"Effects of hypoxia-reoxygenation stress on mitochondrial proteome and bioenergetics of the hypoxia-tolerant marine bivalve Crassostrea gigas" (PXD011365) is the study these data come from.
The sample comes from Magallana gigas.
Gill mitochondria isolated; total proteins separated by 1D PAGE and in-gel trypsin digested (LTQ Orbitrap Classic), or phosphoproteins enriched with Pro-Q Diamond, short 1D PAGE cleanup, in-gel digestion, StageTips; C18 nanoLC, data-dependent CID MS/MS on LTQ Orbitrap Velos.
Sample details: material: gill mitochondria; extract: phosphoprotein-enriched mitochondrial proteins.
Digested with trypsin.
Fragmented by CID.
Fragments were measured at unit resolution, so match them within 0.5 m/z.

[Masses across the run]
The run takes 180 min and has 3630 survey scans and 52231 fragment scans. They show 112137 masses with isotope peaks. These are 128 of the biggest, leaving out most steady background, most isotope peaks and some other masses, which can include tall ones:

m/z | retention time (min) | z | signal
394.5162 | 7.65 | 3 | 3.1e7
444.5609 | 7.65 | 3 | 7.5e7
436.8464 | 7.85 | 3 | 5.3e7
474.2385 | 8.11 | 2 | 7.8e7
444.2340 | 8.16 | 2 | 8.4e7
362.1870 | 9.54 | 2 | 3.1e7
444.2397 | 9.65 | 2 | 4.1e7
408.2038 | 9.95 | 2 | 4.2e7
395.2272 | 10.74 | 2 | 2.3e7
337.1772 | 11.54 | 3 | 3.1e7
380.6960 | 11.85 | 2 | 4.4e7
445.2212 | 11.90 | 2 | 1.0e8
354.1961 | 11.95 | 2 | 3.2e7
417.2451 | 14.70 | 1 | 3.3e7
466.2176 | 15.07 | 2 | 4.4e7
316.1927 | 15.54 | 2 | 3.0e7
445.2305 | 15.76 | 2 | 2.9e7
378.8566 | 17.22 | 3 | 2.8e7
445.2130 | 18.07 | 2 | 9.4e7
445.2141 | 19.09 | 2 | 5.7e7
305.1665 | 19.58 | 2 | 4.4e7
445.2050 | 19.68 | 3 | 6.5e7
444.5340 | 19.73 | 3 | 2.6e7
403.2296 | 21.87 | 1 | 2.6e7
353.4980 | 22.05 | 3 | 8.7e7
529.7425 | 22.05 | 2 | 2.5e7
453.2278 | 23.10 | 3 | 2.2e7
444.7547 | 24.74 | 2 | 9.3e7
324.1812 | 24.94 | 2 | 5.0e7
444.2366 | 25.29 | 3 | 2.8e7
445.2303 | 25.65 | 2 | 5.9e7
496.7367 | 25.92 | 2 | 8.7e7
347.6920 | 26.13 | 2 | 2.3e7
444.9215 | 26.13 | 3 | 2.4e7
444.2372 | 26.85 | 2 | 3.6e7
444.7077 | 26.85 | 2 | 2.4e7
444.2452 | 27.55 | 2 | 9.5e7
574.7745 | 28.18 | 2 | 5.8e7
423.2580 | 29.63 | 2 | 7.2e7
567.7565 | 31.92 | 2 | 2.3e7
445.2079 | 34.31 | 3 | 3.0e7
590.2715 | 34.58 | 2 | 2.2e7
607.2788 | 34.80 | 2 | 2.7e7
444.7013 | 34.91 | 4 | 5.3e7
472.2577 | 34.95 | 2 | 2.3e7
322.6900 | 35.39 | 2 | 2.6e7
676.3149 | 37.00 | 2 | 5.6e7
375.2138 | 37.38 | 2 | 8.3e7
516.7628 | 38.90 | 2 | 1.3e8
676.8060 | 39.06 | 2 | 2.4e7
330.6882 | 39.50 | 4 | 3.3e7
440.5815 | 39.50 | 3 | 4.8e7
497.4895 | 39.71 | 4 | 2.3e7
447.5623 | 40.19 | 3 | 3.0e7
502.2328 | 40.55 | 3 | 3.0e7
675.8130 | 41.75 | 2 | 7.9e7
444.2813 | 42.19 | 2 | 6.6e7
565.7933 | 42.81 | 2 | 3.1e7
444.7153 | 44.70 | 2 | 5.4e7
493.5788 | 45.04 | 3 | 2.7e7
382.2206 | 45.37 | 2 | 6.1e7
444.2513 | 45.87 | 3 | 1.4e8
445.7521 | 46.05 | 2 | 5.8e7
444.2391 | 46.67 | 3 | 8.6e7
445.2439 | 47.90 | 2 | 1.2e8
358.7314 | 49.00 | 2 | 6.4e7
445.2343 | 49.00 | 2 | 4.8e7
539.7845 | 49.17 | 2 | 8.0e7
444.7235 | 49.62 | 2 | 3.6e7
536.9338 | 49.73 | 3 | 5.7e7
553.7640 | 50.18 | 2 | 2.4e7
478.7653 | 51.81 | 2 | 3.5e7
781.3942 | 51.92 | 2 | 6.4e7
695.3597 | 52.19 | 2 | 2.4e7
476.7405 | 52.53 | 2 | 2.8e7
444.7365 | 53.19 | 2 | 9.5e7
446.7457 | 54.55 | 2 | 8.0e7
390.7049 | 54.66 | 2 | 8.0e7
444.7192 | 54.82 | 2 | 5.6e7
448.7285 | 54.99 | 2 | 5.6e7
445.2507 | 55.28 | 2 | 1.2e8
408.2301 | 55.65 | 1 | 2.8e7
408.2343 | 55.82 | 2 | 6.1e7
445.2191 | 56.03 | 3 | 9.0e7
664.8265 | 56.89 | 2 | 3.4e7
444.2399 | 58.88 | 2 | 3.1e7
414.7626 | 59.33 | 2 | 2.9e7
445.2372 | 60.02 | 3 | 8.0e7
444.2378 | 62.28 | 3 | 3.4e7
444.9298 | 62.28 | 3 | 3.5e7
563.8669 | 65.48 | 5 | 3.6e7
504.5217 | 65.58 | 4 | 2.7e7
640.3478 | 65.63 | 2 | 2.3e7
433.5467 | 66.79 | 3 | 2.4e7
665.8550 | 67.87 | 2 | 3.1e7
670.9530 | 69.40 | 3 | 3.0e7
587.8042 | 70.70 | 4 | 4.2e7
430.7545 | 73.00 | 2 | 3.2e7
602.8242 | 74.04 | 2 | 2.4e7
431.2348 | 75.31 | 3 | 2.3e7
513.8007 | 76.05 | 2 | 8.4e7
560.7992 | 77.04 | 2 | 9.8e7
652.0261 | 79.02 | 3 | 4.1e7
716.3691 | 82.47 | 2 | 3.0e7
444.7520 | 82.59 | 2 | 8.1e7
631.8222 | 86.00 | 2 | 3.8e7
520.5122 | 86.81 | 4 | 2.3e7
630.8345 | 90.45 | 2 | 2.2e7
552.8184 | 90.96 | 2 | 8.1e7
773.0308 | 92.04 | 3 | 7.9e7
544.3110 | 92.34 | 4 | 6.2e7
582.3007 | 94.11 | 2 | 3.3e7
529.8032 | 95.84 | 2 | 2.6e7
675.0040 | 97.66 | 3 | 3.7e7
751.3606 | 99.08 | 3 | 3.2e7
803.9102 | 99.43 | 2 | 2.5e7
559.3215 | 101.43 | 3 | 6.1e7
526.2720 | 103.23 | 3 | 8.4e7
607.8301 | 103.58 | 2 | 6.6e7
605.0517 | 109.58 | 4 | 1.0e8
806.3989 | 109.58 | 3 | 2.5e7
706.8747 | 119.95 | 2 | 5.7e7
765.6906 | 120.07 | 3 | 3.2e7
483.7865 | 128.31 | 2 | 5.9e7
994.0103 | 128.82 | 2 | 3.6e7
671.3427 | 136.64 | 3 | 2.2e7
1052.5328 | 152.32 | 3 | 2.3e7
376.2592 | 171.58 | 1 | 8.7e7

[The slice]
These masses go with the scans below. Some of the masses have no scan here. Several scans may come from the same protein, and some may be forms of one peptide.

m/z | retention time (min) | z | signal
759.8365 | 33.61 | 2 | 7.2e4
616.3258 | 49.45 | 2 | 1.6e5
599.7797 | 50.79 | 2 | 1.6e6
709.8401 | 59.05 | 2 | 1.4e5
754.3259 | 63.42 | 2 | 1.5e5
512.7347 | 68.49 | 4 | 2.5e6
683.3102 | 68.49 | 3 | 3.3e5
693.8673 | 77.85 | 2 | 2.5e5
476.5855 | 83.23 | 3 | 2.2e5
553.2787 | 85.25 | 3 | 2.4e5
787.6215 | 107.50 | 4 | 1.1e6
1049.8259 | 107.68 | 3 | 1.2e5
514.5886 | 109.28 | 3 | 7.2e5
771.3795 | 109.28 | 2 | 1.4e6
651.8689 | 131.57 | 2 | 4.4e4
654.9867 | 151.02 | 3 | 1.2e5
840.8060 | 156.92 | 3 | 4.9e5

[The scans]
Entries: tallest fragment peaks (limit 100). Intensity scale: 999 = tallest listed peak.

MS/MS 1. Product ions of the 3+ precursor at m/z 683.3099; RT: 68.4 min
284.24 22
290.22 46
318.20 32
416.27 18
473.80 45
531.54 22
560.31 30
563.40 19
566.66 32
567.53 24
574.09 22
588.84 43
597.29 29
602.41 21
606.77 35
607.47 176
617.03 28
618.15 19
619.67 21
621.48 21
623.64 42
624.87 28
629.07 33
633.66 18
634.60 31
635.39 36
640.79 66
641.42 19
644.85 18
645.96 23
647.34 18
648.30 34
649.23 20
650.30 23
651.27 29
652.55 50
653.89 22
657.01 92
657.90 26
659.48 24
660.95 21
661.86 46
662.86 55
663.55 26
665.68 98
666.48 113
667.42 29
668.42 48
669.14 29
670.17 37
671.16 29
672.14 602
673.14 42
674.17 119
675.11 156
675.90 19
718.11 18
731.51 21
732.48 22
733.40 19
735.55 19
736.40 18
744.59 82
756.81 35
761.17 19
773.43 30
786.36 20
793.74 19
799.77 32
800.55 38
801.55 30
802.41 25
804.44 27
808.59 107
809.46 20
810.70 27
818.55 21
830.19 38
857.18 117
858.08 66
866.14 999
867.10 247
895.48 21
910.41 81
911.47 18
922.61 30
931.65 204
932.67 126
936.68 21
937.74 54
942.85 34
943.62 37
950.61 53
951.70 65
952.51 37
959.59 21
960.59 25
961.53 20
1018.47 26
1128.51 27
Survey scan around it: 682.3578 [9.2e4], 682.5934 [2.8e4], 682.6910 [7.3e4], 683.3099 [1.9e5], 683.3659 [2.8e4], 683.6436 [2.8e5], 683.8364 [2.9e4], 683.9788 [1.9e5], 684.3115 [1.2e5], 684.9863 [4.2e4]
Possible sequences:
1. WMDQNQLADKEEFEHK: firm, 99%
Source protein: 71kDa heat shock connate protein (hsp70, Q9XZJ2, Magallana gigas)
Ion assignments:
m/z 284.24: y2
m/z 318.20: b2
m/z 560.31: y4
m/z 672.14: b11-17^2 or y5-17
m/z 675.11: b5
m/z 744.59: y12^2
m/z 808.59: y13^2
m/z 857.18: y14-18^2
m/z 866.14: y14^2
m/z 931.65: y15^2

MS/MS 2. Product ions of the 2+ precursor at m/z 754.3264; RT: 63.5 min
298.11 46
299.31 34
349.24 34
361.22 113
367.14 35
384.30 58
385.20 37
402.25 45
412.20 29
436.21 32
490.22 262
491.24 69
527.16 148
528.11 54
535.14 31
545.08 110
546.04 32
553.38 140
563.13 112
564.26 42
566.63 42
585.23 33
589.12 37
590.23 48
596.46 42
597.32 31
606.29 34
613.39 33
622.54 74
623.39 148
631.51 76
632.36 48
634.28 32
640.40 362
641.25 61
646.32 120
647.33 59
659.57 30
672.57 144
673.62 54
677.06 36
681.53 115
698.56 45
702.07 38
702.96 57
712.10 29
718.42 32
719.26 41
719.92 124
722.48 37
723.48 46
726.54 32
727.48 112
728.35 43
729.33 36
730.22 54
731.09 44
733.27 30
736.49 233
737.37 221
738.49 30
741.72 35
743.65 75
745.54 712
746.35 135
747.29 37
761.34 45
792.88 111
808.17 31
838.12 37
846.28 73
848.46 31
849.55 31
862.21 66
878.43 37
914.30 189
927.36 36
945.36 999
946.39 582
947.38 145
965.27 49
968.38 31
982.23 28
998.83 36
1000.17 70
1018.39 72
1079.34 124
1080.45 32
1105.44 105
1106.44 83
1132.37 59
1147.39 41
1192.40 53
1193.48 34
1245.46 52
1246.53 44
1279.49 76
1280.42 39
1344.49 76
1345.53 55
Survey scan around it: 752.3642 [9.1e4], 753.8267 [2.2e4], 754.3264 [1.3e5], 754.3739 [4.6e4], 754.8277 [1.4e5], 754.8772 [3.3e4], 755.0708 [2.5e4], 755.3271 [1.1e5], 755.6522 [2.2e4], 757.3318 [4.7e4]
Possible sequences:
1. EVSSC[+57.0215]PSDGVEWR: firm, 99%
Source protein: Uncharacterized protein (A0A8W8KBM0, Magallana gigas)
Ion assignments:
m/z 298.11: b3-18
m/z 361.22: y2
m/z 490.22: y3
m/z 491.24: y3+i
m/z 535.14: a5
m/z 545.08: b5-18
m/z 546.04: b5-18+i
m/z 553.38: y9^2
m/z 563.13: b5
m/z 564.26: b5+i
m/z 640.40: y11^2
m/z 646.32: y5
m/z 647.33: y5+i
m/z 719.26: a7
m/z 745.54: parent-18^2
m/z 747.29: b7
m/z 761.34: y6
m/z 848.46: y7
m/z 862.21: b8
m/z 927.36: y8-18
m/z 945.36: y8
m/z 946.39: y8+i
m/z 1018.39: b10
m/z 1105.44: y9
m/z 1106.44: y9+i
m/z 1147.39: b11
m/z 1192.40: y10
m/z 1193.48: y10+i
m/z 1279.49: y11
m/z 1280.42: y11+i

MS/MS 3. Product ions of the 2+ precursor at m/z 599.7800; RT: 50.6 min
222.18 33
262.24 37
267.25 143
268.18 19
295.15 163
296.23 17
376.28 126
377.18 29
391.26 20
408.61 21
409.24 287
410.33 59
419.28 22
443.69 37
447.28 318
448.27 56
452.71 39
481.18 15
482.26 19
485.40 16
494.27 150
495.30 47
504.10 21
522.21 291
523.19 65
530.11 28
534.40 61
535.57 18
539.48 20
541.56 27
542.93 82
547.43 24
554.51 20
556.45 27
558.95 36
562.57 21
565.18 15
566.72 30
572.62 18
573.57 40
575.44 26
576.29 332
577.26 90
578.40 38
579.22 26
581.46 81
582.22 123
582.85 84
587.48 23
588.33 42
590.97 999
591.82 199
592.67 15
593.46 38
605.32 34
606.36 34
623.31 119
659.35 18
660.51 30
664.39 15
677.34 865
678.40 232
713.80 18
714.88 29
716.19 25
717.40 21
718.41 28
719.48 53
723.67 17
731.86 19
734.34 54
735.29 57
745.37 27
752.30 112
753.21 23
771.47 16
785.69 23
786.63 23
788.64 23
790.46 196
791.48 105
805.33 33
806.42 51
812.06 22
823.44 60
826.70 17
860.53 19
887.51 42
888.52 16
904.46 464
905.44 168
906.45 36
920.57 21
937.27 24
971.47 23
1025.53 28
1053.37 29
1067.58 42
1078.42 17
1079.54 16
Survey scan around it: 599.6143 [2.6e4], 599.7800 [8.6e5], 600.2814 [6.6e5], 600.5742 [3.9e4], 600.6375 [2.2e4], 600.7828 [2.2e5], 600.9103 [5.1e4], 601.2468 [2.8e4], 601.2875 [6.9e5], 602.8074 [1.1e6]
Possible sequences:
1. MYNLTEANSR: firm, 99%
Source protein: ATP synthase-coupling factor 6, mitochondrial (A0A8W8L2N3, Magallana gigas)
Ion assignments:
m/z 262.24: y2
m/z 267.25: a2
m/z 295.15: b2
m/z 376.28: y3
m/z 377.18: y3+i
m/z 391.26: b3-18
m/z 409.24: b3
m/z 410.33: b3+i
m/z 447.28: y4
m/z 448.27: y4+i
m/z 494.27: a4
m/z 522.21: b4
m/z 523.19: b4+i
m/z 576.29: y5
m/z 577.26: y5+i
m/z 590.97: parent-18^2
m/z 605.32: b5-18
m/z 606.36: b5-17
m/z 623.31: b5
m/z 677.34: y6
m/z 678.40: y6+i
m/z 734.34: b6-18
m/z 735.29: b6-17
m/z 752.30: b6
m/z 753.21: b6+i
m/z 790.46: y7
m/z 791.48: y7+i
m/z 805.33: b7-18
m/z 806.42: b7-17
m/z 823.44: b7
m/z 887.51: y8-17
m/z 888.52: y8-17+i
m/z 904.46: y8
m/z 905.44: y8+i
m/z 1067.58: y9

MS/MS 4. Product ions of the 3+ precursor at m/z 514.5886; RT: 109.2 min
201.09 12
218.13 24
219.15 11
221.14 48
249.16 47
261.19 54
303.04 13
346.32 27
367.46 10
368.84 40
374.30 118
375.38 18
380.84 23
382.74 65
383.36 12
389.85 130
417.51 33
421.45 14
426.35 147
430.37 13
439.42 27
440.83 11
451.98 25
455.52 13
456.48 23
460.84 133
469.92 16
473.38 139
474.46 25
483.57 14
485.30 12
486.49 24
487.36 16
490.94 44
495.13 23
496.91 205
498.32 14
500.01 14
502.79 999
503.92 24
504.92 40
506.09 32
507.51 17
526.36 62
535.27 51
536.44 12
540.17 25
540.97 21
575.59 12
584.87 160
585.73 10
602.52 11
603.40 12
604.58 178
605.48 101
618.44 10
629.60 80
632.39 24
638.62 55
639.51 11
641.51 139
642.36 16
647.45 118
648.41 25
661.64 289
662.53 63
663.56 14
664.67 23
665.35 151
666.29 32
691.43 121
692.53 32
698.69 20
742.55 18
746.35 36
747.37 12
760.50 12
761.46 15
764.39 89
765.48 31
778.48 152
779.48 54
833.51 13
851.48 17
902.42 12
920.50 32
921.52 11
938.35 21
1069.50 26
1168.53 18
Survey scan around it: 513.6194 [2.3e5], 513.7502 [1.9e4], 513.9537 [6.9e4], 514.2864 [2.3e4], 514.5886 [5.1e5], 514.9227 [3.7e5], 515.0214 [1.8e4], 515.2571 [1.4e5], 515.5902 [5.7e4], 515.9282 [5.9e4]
Possible sequences:
1. TFSAEEVSSMVLNK: firm, 99%
Source protein: 71kDa heat shock connate protein (hsp70, Q9XZJ2, Magallana gigas)
Ion assignments:
m/z 221.14: a2
m/z 249.16: b2
m/z 261.19: y2
m/z 346.32: y6^2
m/z 374.30: y3
m/z 375.38: y3+i
m/z 382.74: b7^2
m/z 389.85: y7^2
m/z 426.35: b8^2
m/z 439.42: y8^2
m/z 460.84: b9-18^2
m/z 473.38: y4
m/z 474.46: y4+i
m/z 526.36: b10-18^2
m/z 535.27: b10^2
m/z 584.87: b11^2
m/z 632.39: b12-18^2
m/z 641.51: b12^2
m/z 647.45: y12^2
m/z 665.35: b6
m/z 666.29: b6+i
m/z 691.43: y6
m/z 692.53: y6+i
m/z 746.35: b7-18
m/z 747.37: b7-18+i
m/z 764.39: b7
m/z 765.48: b7+i
m/z 778.48: y7
m/z 779.48: y7+i
m/z 920.50: b9-18
m/z 921.52: b9-18+i
m/z 938.35: b9
m/z 1069.50: b10

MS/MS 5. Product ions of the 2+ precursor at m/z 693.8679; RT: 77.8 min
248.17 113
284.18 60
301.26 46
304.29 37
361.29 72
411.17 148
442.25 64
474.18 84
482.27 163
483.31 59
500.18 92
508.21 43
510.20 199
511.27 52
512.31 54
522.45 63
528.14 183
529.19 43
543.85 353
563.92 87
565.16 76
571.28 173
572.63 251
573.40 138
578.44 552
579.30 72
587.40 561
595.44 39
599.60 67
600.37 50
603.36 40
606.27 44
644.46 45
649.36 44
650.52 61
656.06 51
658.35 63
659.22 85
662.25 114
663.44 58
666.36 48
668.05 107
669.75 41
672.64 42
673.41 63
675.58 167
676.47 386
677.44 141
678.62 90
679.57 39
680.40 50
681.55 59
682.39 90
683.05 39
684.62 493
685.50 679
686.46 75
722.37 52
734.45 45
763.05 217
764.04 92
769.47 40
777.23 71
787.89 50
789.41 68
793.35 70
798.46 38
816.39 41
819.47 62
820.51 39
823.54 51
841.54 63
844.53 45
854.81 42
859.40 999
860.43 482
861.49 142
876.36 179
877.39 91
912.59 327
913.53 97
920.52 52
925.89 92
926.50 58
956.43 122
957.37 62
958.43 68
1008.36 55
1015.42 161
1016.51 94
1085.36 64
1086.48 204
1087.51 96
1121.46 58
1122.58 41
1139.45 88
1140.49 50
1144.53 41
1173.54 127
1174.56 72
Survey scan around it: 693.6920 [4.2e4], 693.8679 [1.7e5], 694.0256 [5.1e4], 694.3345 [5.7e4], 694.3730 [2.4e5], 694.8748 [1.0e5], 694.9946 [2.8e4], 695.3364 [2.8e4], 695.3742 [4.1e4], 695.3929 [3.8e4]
Possible sequences:
1. ELEGVC[+71.0371]NPIITK: fair, 75%
Source protein: 71kDa heat shock connate protein (hsp70, Q9XZJ2, Magallana gigas), if the peptide is right
Ion assignments:
m/z 248.17: y2
m/z 361.29: y3
m/z 411.17: b4-18
m/z 474.18: y4
m/z 500.18: a5
m/z 508.21: y9^2
m/z 510.20: b5-18
m/z 511.27: b5-18+i
m/z 528.14: b5
m/z 529.19: b5+i
m/z 571.28: y5
m/z 572.63: y10^2
m/z 684.62: parent-18^2
m/z 816.39: b7
m/z 859.40: y7
m/z 860.43: y7+i
m/z 958.43: y8
m/z 1008.36: b9-18
m/z 1015.42: y9
m/z 1016.51: y9+i
m/z 1121.46: b10-18
m/z 1139.45: b10
m/z 1140.49: b10+i
m/z 1144.53: y10

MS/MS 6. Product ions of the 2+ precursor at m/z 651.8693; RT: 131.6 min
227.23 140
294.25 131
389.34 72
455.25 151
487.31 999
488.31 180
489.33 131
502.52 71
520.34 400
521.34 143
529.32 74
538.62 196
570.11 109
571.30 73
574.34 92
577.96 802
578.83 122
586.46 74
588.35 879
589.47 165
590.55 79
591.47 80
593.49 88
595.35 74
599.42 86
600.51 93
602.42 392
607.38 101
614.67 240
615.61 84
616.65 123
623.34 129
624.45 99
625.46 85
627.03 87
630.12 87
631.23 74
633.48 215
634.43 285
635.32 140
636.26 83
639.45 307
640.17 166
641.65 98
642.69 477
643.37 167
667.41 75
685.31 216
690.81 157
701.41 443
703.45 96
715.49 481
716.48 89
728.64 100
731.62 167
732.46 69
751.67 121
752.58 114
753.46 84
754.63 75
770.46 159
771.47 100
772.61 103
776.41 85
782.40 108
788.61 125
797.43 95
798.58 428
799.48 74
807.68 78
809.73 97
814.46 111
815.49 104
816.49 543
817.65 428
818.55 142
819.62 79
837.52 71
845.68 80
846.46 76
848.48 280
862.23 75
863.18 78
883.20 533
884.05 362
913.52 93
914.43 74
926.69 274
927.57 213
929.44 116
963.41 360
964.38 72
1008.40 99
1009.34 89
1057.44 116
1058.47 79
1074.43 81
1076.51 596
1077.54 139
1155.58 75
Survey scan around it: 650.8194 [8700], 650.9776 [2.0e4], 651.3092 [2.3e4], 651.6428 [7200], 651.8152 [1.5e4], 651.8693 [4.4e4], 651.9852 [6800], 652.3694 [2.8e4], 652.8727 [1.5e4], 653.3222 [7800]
Possible sequences:
1. LLLDFITPENK: firm, 99%
Source protein: Diacylglycerol kinase (A0A8W8NPS5, Magallana gigas)
Ion assignments:
m/z 227.23: b2
m/z 455.25: b4
m/z 487.31: y4
m/z 488.31: y4+i
m/z 586.46: y10-18^2
m/z 588.35: y5
m/z 589.47: y5+i
m/z 595.35: y10^2
m/z 602.42: b5
m/z 642.69: parent-18^2
m/z 701.41: y6
m/z 715.49: b6
m/z 716.48: b6+i
m/z 816.49: b7
m/z 848.48: y7
m/z 913.52: b8
m/z 963.41: y8
m/z 964.38: y8+i
m/z 1076.51: y9
m/z 1077.54: y9+i

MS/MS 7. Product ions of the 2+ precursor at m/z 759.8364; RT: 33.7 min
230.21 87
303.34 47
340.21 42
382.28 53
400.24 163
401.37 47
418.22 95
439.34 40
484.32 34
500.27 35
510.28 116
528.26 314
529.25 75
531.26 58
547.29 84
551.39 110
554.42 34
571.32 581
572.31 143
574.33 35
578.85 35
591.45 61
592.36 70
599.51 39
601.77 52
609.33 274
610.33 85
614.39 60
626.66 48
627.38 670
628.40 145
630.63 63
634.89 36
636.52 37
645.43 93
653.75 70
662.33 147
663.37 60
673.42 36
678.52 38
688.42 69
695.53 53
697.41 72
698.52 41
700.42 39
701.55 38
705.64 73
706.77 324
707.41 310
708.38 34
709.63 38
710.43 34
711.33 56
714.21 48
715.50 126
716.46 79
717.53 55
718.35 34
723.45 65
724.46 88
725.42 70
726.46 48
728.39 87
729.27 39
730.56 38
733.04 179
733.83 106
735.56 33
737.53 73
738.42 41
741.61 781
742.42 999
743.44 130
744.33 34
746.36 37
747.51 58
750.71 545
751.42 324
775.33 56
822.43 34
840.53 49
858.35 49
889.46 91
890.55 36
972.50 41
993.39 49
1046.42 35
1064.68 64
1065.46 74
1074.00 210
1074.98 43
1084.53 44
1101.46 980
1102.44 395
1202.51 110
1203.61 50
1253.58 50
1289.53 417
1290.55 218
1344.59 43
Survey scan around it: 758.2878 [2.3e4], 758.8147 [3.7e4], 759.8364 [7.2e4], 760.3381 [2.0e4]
Possible sequences:
1. TQSTPDNLDEQDR: firm, 99%
Source protein: C-myc promoter-binding protein (A0A8W8HS80, Magallana gigas)
Ion assignments:
m/z 230.21: b2
m/z 400.24: b4-18 or y3-18
m/z 418.22: y3 or b4
m/z 547.29: y4
m/z 551.39: y9^2
m/z 601.77: y10^2
m/z 645.43: y11^2
m/z 662.33: y5
m/z 663.37: y5+i
m/z 744.33: b7
m/z 750.71: parent-18^2
m/z 775.33: y6
m/z 889.46: y7
m/z 890.55: y7+i
m/z 972.50: b9
m/z 1101.46: y9
m/z 1102.44: y9+i
m/z 1202.51: y10
m/z 1203.61: y10+i
m/z 1289.53: y11
m/z 1290.55: y11+i
m/z 1344.59: b12

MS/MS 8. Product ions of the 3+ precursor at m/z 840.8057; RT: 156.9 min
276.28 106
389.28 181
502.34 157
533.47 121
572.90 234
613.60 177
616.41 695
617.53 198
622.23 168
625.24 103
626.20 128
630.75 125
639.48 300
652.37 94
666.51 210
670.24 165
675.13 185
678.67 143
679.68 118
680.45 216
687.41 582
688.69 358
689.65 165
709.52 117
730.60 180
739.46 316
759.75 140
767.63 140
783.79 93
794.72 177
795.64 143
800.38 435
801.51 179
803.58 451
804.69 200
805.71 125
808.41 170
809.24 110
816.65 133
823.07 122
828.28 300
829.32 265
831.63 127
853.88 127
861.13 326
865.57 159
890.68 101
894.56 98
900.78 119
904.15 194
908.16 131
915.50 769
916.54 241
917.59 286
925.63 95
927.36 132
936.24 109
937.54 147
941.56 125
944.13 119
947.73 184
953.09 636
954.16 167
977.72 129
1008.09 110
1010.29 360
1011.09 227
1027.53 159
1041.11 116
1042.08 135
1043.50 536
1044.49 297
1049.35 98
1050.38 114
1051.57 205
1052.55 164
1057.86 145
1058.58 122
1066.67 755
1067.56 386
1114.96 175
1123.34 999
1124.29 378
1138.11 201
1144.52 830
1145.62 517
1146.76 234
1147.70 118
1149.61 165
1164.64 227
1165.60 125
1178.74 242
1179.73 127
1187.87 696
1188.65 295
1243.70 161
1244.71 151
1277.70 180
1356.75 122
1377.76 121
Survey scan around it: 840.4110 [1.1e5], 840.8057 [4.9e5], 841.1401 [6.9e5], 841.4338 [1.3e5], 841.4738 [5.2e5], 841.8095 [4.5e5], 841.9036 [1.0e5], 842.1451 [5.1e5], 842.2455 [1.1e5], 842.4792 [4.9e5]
Possible sequences:
1. VKPNNVIENGVLVTQDIANILEK: firm, 99%
Source protein: Uncharacterized protein (A0A8W8KBM0, Magallana gigas)
Ion assignments:
m/z 276.28: y2
m/z 389.28: y3
m/z 502.34: y4
m/z 533.47: b10^2
m/z 616.41: y5
m/z 617.53: y5+i
m/z 622.23: y11^2
m/z 639.48: b12^2
m/z 652.37: b6
m/z 687.41: y6
m/z 688.69: b13^2
m/z 739.46: b14^2
m/z 800.38: y7
m/z 801.51: y7+i
m/z 803.58: b15^2
m/z 861.13: b16^2
m/z 894.56: b8
m/z 915.50: y8
m/z 916.54: y8+i
m/z 917.59: b17^2
m/z 953.09: b18^2
m/z 1010.29: b19^2
m/z 1043.50: y9
m/z 1044.49: y9+i
m/z 1066.67: b20^2
m/z 1123.34: b21^2
m/z 1144.52: y10
m/z 1145.62: y10+i
m/z 1164.64: b11
m/z 1165.60: b11+i
m/z 1187.87: b22^2
m/z 1243.70: y11
m/z 1244.71: y11+i
m/z 1277.70: b12
m/z 1356.75: y12

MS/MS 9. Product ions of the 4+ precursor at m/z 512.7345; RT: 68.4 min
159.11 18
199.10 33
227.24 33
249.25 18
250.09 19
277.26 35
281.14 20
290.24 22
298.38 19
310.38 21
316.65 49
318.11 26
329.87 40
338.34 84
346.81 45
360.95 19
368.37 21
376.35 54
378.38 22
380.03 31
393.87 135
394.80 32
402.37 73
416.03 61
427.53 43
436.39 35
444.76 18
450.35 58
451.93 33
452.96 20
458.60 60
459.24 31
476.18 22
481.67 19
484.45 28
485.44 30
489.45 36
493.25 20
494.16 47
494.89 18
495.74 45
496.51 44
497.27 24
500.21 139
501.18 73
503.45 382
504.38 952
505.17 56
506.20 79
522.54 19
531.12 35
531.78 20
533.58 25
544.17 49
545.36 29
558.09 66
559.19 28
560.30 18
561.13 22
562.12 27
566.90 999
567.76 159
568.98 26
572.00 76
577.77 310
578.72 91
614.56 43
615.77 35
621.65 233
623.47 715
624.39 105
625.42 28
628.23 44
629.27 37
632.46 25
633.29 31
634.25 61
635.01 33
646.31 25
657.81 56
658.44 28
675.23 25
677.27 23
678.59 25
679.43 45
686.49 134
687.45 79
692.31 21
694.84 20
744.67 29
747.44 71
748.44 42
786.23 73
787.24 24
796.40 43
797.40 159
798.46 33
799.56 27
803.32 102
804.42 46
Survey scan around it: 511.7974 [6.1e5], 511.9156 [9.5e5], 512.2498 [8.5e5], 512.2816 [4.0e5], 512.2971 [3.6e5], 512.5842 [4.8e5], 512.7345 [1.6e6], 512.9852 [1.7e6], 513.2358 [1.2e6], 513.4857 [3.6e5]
Possible sequences:
1. WMDQNQLADKEEFEHK: firm, 99%
Source protein: 71kDa heat shock connate protein (hsp70, Q9XZJ2, Magallana gigas)
Ion assignments:
m/z 318.11: b2
m/z 338.34: b5^2
m/z 561.13: b4
m/z 566.90: y9^2
m/z 577.77: y14^3
m/z 621.65: y15^3
m/z 623.47: y10^2
m/z 675.23: b5
m/z 803.32: b6
m/z 804.42: b6+i

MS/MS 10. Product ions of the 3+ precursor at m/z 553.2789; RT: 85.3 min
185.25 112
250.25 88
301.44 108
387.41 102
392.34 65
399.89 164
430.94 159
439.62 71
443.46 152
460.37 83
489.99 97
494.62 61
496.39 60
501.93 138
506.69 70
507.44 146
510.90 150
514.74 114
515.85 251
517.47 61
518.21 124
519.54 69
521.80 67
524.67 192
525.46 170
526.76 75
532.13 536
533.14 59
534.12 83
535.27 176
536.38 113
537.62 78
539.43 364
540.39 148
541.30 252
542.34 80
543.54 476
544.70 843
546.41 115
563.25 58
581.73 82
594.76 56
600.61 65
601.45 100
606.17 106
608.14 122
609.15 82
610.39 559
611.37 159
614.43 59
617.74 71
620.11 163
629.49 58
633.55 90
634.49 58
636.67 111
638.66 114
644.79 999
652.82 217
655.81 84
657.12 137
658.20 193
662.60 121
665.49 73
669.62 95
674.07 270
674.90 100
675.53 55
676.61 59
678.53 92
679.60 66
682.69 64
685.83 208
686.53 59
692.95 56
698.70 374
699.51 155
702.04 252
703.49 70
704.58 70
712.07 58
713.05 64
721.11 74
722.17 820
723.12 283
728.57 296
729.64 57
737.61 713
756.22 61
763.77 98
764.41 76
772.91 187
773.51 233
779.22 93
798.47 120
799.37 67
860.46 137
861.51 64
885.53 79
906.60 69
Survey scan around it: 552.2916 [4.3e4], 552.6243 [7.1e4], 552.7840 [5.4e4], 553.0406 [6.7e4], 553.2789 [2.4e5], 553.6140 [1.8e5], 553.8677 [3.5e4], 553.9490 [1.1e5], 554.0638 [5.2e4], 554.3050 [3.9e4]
Possible sequences:
1. IAAKN[+0.9840]GLESYAFNMK: good, 95%
Source protein: 71kDa heat shock connate protein (hsp70, Q9XZJ2, Magallana gigas)
Ion assignments:
m/z 185.25: b2
m/z 250.25: b5^2
m/z 392.34: y3
m/z 399.89: b8^2
m/z 430.94: y7^2
m/z 443.46: b9^2
m/z 515.85: y14^3 or b10-18^2
m/z 539.43: y4
m/z 540.39: y4+i
m/z 610.39: y5
m/z 611.37: y5+i
m/z 669.62: b7
m/z 702.04: y12^2
m/z 737.61: y13^2
m/z 772.91: y14^2
m/z 773.51: y6
m/z 798.47: b8
m/z 799.37: b8+i
m/z 860.46: y7
m/z 861.51: y7+i
m/z 885.53: b9

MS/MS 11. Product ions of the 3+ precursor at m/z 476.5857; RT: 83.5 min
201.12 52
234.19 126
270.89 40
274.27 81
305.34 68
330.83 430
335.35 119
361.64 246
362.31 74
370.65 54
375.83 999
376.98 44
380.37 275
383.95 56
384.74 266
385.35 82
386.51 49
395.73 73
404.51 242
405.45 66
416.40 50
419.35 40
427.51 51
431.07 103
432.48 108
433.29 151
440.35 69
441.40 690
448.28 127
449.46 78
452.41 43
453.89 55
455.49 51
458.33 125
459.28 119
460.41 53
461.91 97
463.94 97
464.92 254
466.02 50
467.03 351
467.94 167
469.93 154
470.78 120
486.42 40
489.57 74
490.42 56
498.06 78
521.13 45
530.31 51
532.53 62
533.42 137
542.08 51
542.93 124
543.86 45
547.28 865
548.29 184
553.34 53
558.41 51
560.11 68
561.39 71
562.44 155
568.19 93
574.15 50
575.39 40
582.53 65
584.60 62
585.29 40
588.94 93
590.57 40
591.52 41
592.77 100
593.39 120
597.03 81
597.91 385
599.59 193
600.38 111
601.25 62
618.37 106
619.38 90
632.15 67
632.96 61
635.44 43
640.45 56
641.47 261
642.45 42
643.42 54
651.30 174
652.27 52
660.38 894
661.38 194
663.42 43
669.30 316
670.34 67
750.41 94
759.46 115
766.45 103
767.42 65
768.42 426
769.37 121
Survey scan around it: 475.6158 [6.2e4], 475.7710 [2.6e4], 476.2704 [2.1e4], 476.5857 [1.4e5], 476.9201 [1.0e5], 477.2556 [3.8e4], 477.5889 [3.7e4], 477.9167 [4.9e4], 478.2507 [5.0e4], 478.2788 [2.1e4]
Possible sequences:
1. HWPFTVINQASK: firm, 99%
Source protein: 71kDa heat shock connate protein (hsp70, Q9XZJ2, Magallana gigas)
Ion assignments:
m/z 234.19: y2
m/z 274.27: y5^2
m/z 330.83: y6^2
m/z 335.35: b5^2
m/z 375.83: b6-18^2
m/z 380.37: y7^2
m/z 384.74: b6^2
m/z 433.29: y4
m/z 441.40: b7^2
m/z 547.28: y5
m/z 548.29: y5+i
m/z 562.44: b9^2
m/z 568.19: b4
m/z 588.94: b10-18^2
m/z 597.91: b10^2
m/z 641.47: b11^2
m/z 651.30: b5-18
m/z 652.27: b5-18+i
m/z 660.38: y6
m/z 661.38: y6+i
m/z 669.30: b5
m/z 670.34: b5+i
m/z 750.41: b6-18
m/z 759.46: y7
m/z 768.42: b6
m/z 769.37: b6+i

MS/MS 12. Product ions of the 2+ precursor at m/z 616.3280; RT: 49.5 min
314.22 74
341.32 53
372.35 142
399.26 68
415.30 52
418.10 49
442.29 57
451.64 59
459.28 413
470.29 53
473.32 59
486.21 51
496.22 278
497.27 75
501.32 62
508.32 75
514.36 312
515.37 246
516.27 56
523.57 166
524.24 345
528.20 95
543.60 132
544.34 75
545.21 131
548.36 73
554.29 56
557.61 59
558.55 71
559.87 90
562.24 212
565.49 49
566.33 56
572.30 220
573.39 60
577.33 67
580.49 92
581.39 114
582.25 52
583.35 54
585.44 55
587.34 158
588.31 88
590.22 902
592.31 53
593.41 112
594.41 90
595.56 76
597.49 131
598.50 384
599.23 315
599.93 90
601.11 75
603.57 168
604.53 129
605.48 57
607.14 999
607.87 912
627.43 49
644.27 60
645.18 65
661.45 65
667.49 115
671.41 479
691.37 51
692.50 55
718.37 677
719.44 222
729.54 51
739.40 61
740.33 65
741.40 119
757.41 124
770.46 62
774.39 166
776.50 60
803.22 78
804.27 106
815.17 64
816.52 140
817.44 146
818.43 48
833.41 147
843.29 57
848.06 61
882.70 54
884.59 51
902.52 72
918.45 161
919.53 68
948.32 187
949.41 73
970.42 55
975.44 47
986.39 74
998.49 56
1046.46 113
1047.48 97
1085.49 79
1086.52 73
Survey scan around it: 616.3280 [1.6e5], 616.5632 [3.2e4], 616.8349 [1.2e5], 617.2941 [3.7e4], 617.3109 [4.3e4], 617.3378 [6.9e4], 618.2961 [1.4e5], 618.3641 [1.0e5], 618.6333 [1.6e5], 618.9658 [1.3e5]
Possible sequences:
1. GQQTVMNNIVK: firm, 99%
Source protein: HECT-type E3 ubiquitin transferase (A0A8W8LVG3, Magallana gigas)
Ion assignments:
m/z 314.22: b3
m/z 415.30: b4
m/z 473.32: y4
m/z 486.21: a5
m/z 496.22: b5-18
m/z 514.36: b5
m/z 524.24: y9^2
m/z 587.34: y5
m/z 607.14: parent-18^2
m/z 718.37: y6
m/z 719.44: y6+i
m/z 741.40: b7-18
m/z 817.44: y7
m/z 818.43: y7+i
m/z 918.45: y8
m/z 919.53: y8+i
m/z 986.39: b9
m/z 1046.46: y9
m/z 1085.49: b10

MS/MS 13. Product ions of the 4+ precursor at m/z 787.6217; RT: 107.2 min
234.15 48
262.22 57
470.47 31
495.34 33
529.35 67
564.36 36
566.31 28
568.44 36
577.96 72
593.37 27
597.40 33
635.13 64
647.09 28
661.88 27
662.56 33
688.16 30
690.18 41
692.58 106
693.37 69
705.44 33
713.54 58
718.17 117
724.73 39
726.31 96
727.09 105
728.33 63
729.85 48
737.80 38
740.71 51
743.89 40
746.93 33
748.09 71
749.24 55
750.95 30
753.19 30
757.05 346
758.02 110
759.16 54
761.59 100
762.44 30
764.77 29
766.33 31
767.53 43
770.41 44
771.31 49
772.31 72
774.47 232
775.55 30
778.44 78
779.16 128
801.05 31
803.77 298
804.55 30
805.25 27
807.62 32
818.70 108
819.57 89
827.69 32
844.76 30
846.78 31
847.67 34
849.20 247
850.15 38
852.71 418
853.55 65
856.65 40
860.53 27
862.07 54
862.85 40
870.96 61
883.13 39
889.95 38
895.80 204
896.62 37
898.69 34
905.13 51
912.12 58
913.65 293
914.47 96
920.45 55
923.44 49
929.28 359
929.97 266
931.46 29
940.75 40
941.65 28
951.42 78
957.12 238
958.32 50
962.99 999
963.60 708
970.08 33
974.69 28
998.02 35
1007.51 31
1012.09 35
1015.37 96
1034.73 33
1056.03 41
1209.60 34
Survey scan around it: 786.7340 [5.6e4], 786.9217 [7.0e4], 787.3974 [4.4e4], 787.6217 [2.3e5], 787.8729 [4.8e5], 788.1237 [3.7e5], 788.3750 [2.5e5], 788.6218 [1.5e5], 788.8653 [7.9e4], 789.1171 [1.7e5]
Possible sequences:
1. NFTTEFPEDKIELAEDNPHNLEFNQR: firm, 99%
Source protein: ATP synthase-coupling factor 6, mitochondrial (A0A8W8L2N3, Magallana gigas)
Ion assignments:
m/z 234.15: a2
m/z 262.22: b2
m/z 564.36: y4
m/z 593.37: b5
m/z 692.58: y11^2
m/z 726.31: b12^2
m/z 757.05: y12^2
m/z 803.77: y20^3
m/z 818.70: b14^2
m/z 849.20: y14^2
m/z 852.71: y21^3
m/z 895.80: y22^3
m/z 913.65: y15^2
m/z 920.45: y7
m/z 929.28: y23^3
m/z 957.12: y24-18^3 or y24-17^3
m/z 962.99: y24^3
m/z 1209.60: b10

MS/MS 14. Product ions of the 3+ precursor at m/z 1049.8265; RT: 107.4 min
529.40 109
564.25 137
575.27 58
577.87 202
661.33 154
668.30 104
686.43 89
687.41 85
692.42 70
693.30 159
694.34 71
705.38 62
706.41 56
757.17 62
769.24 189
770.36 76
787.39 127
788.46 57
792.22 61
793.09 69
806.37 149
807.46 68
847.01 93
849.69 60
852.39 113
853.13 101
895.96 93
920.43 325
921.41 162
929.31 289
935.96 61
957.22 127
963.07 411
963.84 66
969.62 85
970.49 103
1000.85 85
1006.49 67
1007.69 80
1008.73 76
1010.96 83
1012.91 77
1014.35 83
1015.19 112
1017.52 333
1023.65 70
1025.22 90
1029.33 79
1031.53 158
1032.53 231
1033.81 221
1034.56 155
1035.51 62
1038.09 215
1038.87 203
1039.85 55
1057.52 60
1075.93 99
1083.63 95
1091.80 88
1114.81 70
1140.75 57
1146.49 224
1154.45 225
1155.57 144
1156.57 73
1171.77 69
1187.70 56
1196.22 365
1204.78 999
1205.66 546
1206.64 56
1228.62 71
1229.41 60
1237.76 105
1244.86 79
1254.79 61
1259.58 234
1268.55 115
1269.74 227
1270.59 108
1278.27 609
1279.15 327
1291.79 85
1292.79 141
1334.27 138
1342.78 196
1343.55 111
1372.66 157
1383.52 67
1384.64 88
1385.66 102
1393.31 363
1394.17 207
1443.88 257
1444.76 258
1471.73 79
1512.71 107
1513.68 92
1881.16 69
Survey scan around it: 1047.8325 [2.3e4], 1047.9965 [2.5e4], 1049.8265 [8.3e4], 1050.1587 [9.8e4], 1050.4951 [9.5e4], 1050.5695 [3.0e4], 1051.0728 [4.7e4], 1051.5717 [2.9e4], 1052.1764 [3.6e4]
Same neutral mass as scan 13, at another charge and at about the same time. The peaks in common include scan 13's y4, y7, y11^2, y23^3 and y24^3.
Possible sequences:
1. NFTTEFPEDKIELAEDNPHNLEFNQR: firm, 99%
Source protein: ATP synthase-coupling factor 6, mitochondrial (A0A8W8L2N3, Magallana gigas)
Ion assignments:
m/z 529.40: y8^2
m/z 564.25: y4
m/z 575.27: b5-18
m/z 577.87: y9^2
m/z 692.42: y11^2
m/z 693.30: y5
m/z 694.34: y5+i
m/z 792.22: y13^2
m/z 806.37: y6
m/z 807.46: y6+i
m/z 920.43: y7
m/z 921.41: y7+i
m/z 929.31: y23^3
m/z 963.07: y24^3
m/z 1025.22: y17-18^2
m/z 1057.52: y8
m/z 1091.80: y18^2
m/z 1114.81: b19^2
m/z 1154.45: y9
m/z 1155.57: y9+i
m/z 1171.77: b20^2
m/z 1204.78: y20^2
m/z 1268.55: y10
m/z 1278.27: y21^2
m/z 1292.79: b22^2
m/z 1342.78: y22^2
m/z 1383.52: y11
m/z 1393.31: y23^2
m/z 1443.88: y24^2
m/z 1512.71: y12
m/z 1513.68: y12+i

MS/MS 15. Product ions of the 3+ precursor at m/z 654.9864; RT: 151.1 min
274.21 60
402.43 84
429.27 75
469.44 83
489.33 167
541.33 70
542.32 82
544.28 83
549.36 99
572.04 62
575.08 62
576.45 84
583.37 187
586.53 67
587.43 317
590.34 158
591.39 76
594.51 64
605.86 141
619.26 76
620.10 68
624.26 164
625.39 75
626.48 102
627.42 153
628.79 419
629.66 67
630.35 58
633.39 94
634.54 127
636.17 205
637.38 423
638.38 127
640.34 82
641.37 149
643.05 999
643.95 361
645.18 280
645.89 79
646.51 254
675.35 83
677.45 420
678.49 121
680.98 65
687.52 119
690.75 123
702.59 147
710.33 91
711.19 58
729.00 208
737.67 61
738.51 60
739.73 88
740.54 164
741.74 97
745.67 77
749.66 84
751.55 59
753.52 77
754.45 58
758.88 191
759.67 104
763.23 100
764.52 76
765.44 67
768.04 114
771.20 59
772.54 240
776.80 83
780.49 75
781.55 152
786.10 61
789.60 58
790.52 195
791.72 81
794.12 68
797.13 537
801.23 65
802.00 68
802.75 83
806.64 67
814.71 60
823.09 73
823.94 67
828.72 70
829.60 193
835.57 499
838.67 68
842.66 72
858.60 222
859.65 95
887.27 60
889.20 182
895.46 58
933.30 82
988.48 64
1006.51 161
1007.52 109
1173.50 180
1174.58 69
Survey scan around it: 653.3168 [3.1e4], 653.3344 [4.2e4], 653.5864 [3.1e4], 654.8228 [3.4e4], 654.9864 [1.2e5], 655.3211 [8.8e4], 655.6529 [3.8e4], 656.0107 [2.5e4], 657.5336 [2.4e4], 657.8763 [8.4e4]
Possible sequences:
1. ADELDMDVVNAISTSLNR: firm, 99%
Source protein: Uncharacterized protein (A0A8W8KBM0, Magallana gigas)
Ion assignments:
m/z 402.43: y3
m/z 429.27: b4
m/z 489.33: y4
m/z 544.28: b5
m/z 587.43: y11^2 or b11^2
m/z 590.34: y5
m/z 591.39: y5+i
m/z 675.35: b6
m/z 677.45: y6
m/z 678.49: y6+i
m/z 687.52: b13^2
m/z 710.33: y13^2
m/z 729.00: b14-18^2
m/z 768.04: y14^2
m/z 772.54: b15-18^2 or y7-18
m/z 781.55: b15^2
m/z 790.52: y7
m/z 791.72: y7+i
m/z 889.20: y16^2 or b8
m/z 988.48: b9
m/z 1173.50: b11
m/z 1174.58: b11+i

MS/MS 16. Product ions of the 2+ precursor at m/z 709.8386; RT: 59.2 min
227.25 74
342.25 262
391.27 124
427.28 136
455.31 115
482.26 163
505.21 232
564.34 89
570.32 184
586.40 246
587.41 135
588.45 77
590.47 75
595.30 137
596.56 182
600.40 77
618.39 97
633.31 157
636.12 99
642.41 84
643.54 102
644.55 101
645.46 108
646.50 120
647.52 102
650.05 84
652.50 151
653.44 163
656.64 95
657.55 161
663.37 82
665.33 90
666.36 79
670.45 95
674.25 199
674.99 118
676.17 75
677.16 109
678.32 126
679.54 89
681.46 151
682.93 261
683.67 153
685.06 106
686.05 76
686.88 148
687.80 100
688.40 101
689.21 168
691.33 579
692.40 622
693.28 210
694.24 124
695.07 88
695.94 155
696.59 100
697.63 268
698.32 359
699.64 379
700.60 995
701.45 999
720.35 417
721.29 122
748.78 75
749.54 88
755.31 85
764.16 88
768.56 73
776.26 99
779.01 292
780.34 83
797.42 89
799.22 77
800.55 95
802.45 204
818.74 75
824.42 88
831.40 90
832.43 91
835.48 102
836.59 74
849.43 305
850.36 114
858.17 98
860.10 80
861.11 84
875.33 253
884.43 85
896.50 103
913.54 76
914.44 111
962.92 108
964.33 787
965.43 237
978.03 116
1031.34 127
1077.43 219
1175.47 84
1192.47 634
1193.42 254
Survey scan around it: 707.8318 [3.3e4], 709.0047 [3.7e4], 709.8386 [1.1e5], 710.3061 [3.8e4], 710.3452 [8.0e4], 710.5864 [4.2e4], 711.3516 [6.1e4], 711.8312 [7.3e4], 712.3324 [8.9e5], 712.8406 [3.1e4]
Possible sequences:
1. LIDIDESQNSER: firm, 99%
Source protein: C-myc promoter-binding protein (A0A8W8HS80, Magallana gigas)
Ion assignments:
m/z 227.25: b2
m/z 342.25: b3
m/z 391.27: y3
m/z 427.28: a4
m/z 455.31: b4
m/z 505.21: y4
m/z 570.32: b5
m/z 633.31: y5
m/z 653.44: y11^2
m/z 700.60: parent-18^2
m/z 720.35: y6
m/z 721.29: y6+i
m/z 768.56: b7-18
m/z 849.43: y7
m/z 850.36: y7+i
m/z 896.50: b8-18
m/z 914.44: b8
m/z 964.33: y8
m/z 965.43: y8+i
m/z 1077.43: y9
m/z 1192.47: y10
m/z 1193.42: y10+i

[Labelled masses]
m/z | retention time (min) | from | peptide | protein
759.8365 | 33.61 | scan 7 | TQSTPDNLDEQDR | C-myc promoter-binding protein (A0A8W8HS80)
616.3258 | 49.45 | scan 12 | GQQTVMNNIVK | HECT-type E3 ubiquitin transferase (A0A8W8LVG3)
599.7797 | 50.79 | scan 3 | MYNLTEANSR | ATP synthase-coupling factor 6, mitochondrial (A0A8W8L2N3)
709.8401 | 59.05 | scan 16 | LIDIDESQNSER | C-myc promoter-binding protein (A0A8W8HS80)
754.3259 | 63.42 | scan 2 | EVSSC[+57.0215]PSDGVEWR | Uncharacterized protein (A0A8W8KBM0)
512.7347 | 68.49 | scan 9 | WMDQNQLADKEEFEHK | hsp70
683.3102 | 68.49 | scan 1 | WMDQNQLADKEEFEHK | hsp70
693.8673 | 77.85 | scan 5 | ELEGVC[+71.0371]NPIITK (uncertain) | hsp70, if the peptide is right
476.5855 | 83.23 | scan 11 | HWPFTVINQASK | hsp70
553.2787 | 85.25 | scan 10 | IAAKN[+0.9840]GLESYAFNMK | hsp70
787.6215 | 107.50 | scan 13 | NFTTEFPEDKIELAEDNPHNLEFNQR | ATP synthase-coupling factor 6, mitochondrial (A0A8W8L2N3)
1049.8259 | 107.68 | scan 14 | NFTTEFPEDKIELAEDNPHNLEFNQR | ATP synthase-coupling factor 6, mitochondrial (A0A8W8L2N3)
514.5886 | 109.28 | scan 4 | TFSAEEVSSMVLNK | hsp70
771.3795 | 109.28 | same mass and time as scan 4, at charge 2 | TFSAEEVSSMVLNK | hsp70
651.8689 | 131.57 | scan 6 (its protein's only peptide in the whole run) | LLLDFITPENK | Diacylglycerol kinase (A0A8W8NPS5) (rests on one peptide)
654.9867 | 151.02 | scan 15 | ADELDMDVVNAISTSLNR | Uncharacterized protein (A0A8W8KBM0)
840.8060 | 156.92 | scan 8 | VKPNNVIENGVLVTQDIANILEK | Uncharacterized protein (A0A8W8KBM0)

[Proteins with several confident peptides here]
- Scans 1, 4, 9, 10 and 11: 4 peptides of 71kDa heat shock connate protein (hsp70, Q9XZJ2, Magallana gigas). These scans cover residues 91-102, 115-128, 542-556 and 586-601 of its 659 residues. Scan 5 may belong here too.
- Scans 2, 8 and 15: 3 peptides of Uncharacterized protein (A0A8W8KBM0, Magallana gigas). These scans cover residues 29-41, 342-364 and 593-610 of its 705 residues.
- Scans 3, 13 and 14: 2 peptides of ATP synthase-coupling factor 6, mitochondrial (A0A8W8L2N3, Magallana gigas). These scans cover residues 95-104 and 128-153 of its 173 residues.
- Scans 7 and 16: 2 peptides of C-myc promoter-binding protein (A0A8W8HS80, Magallana gigas). These scans cover residues 671-682 and 1363-1375 of its 2004 residues.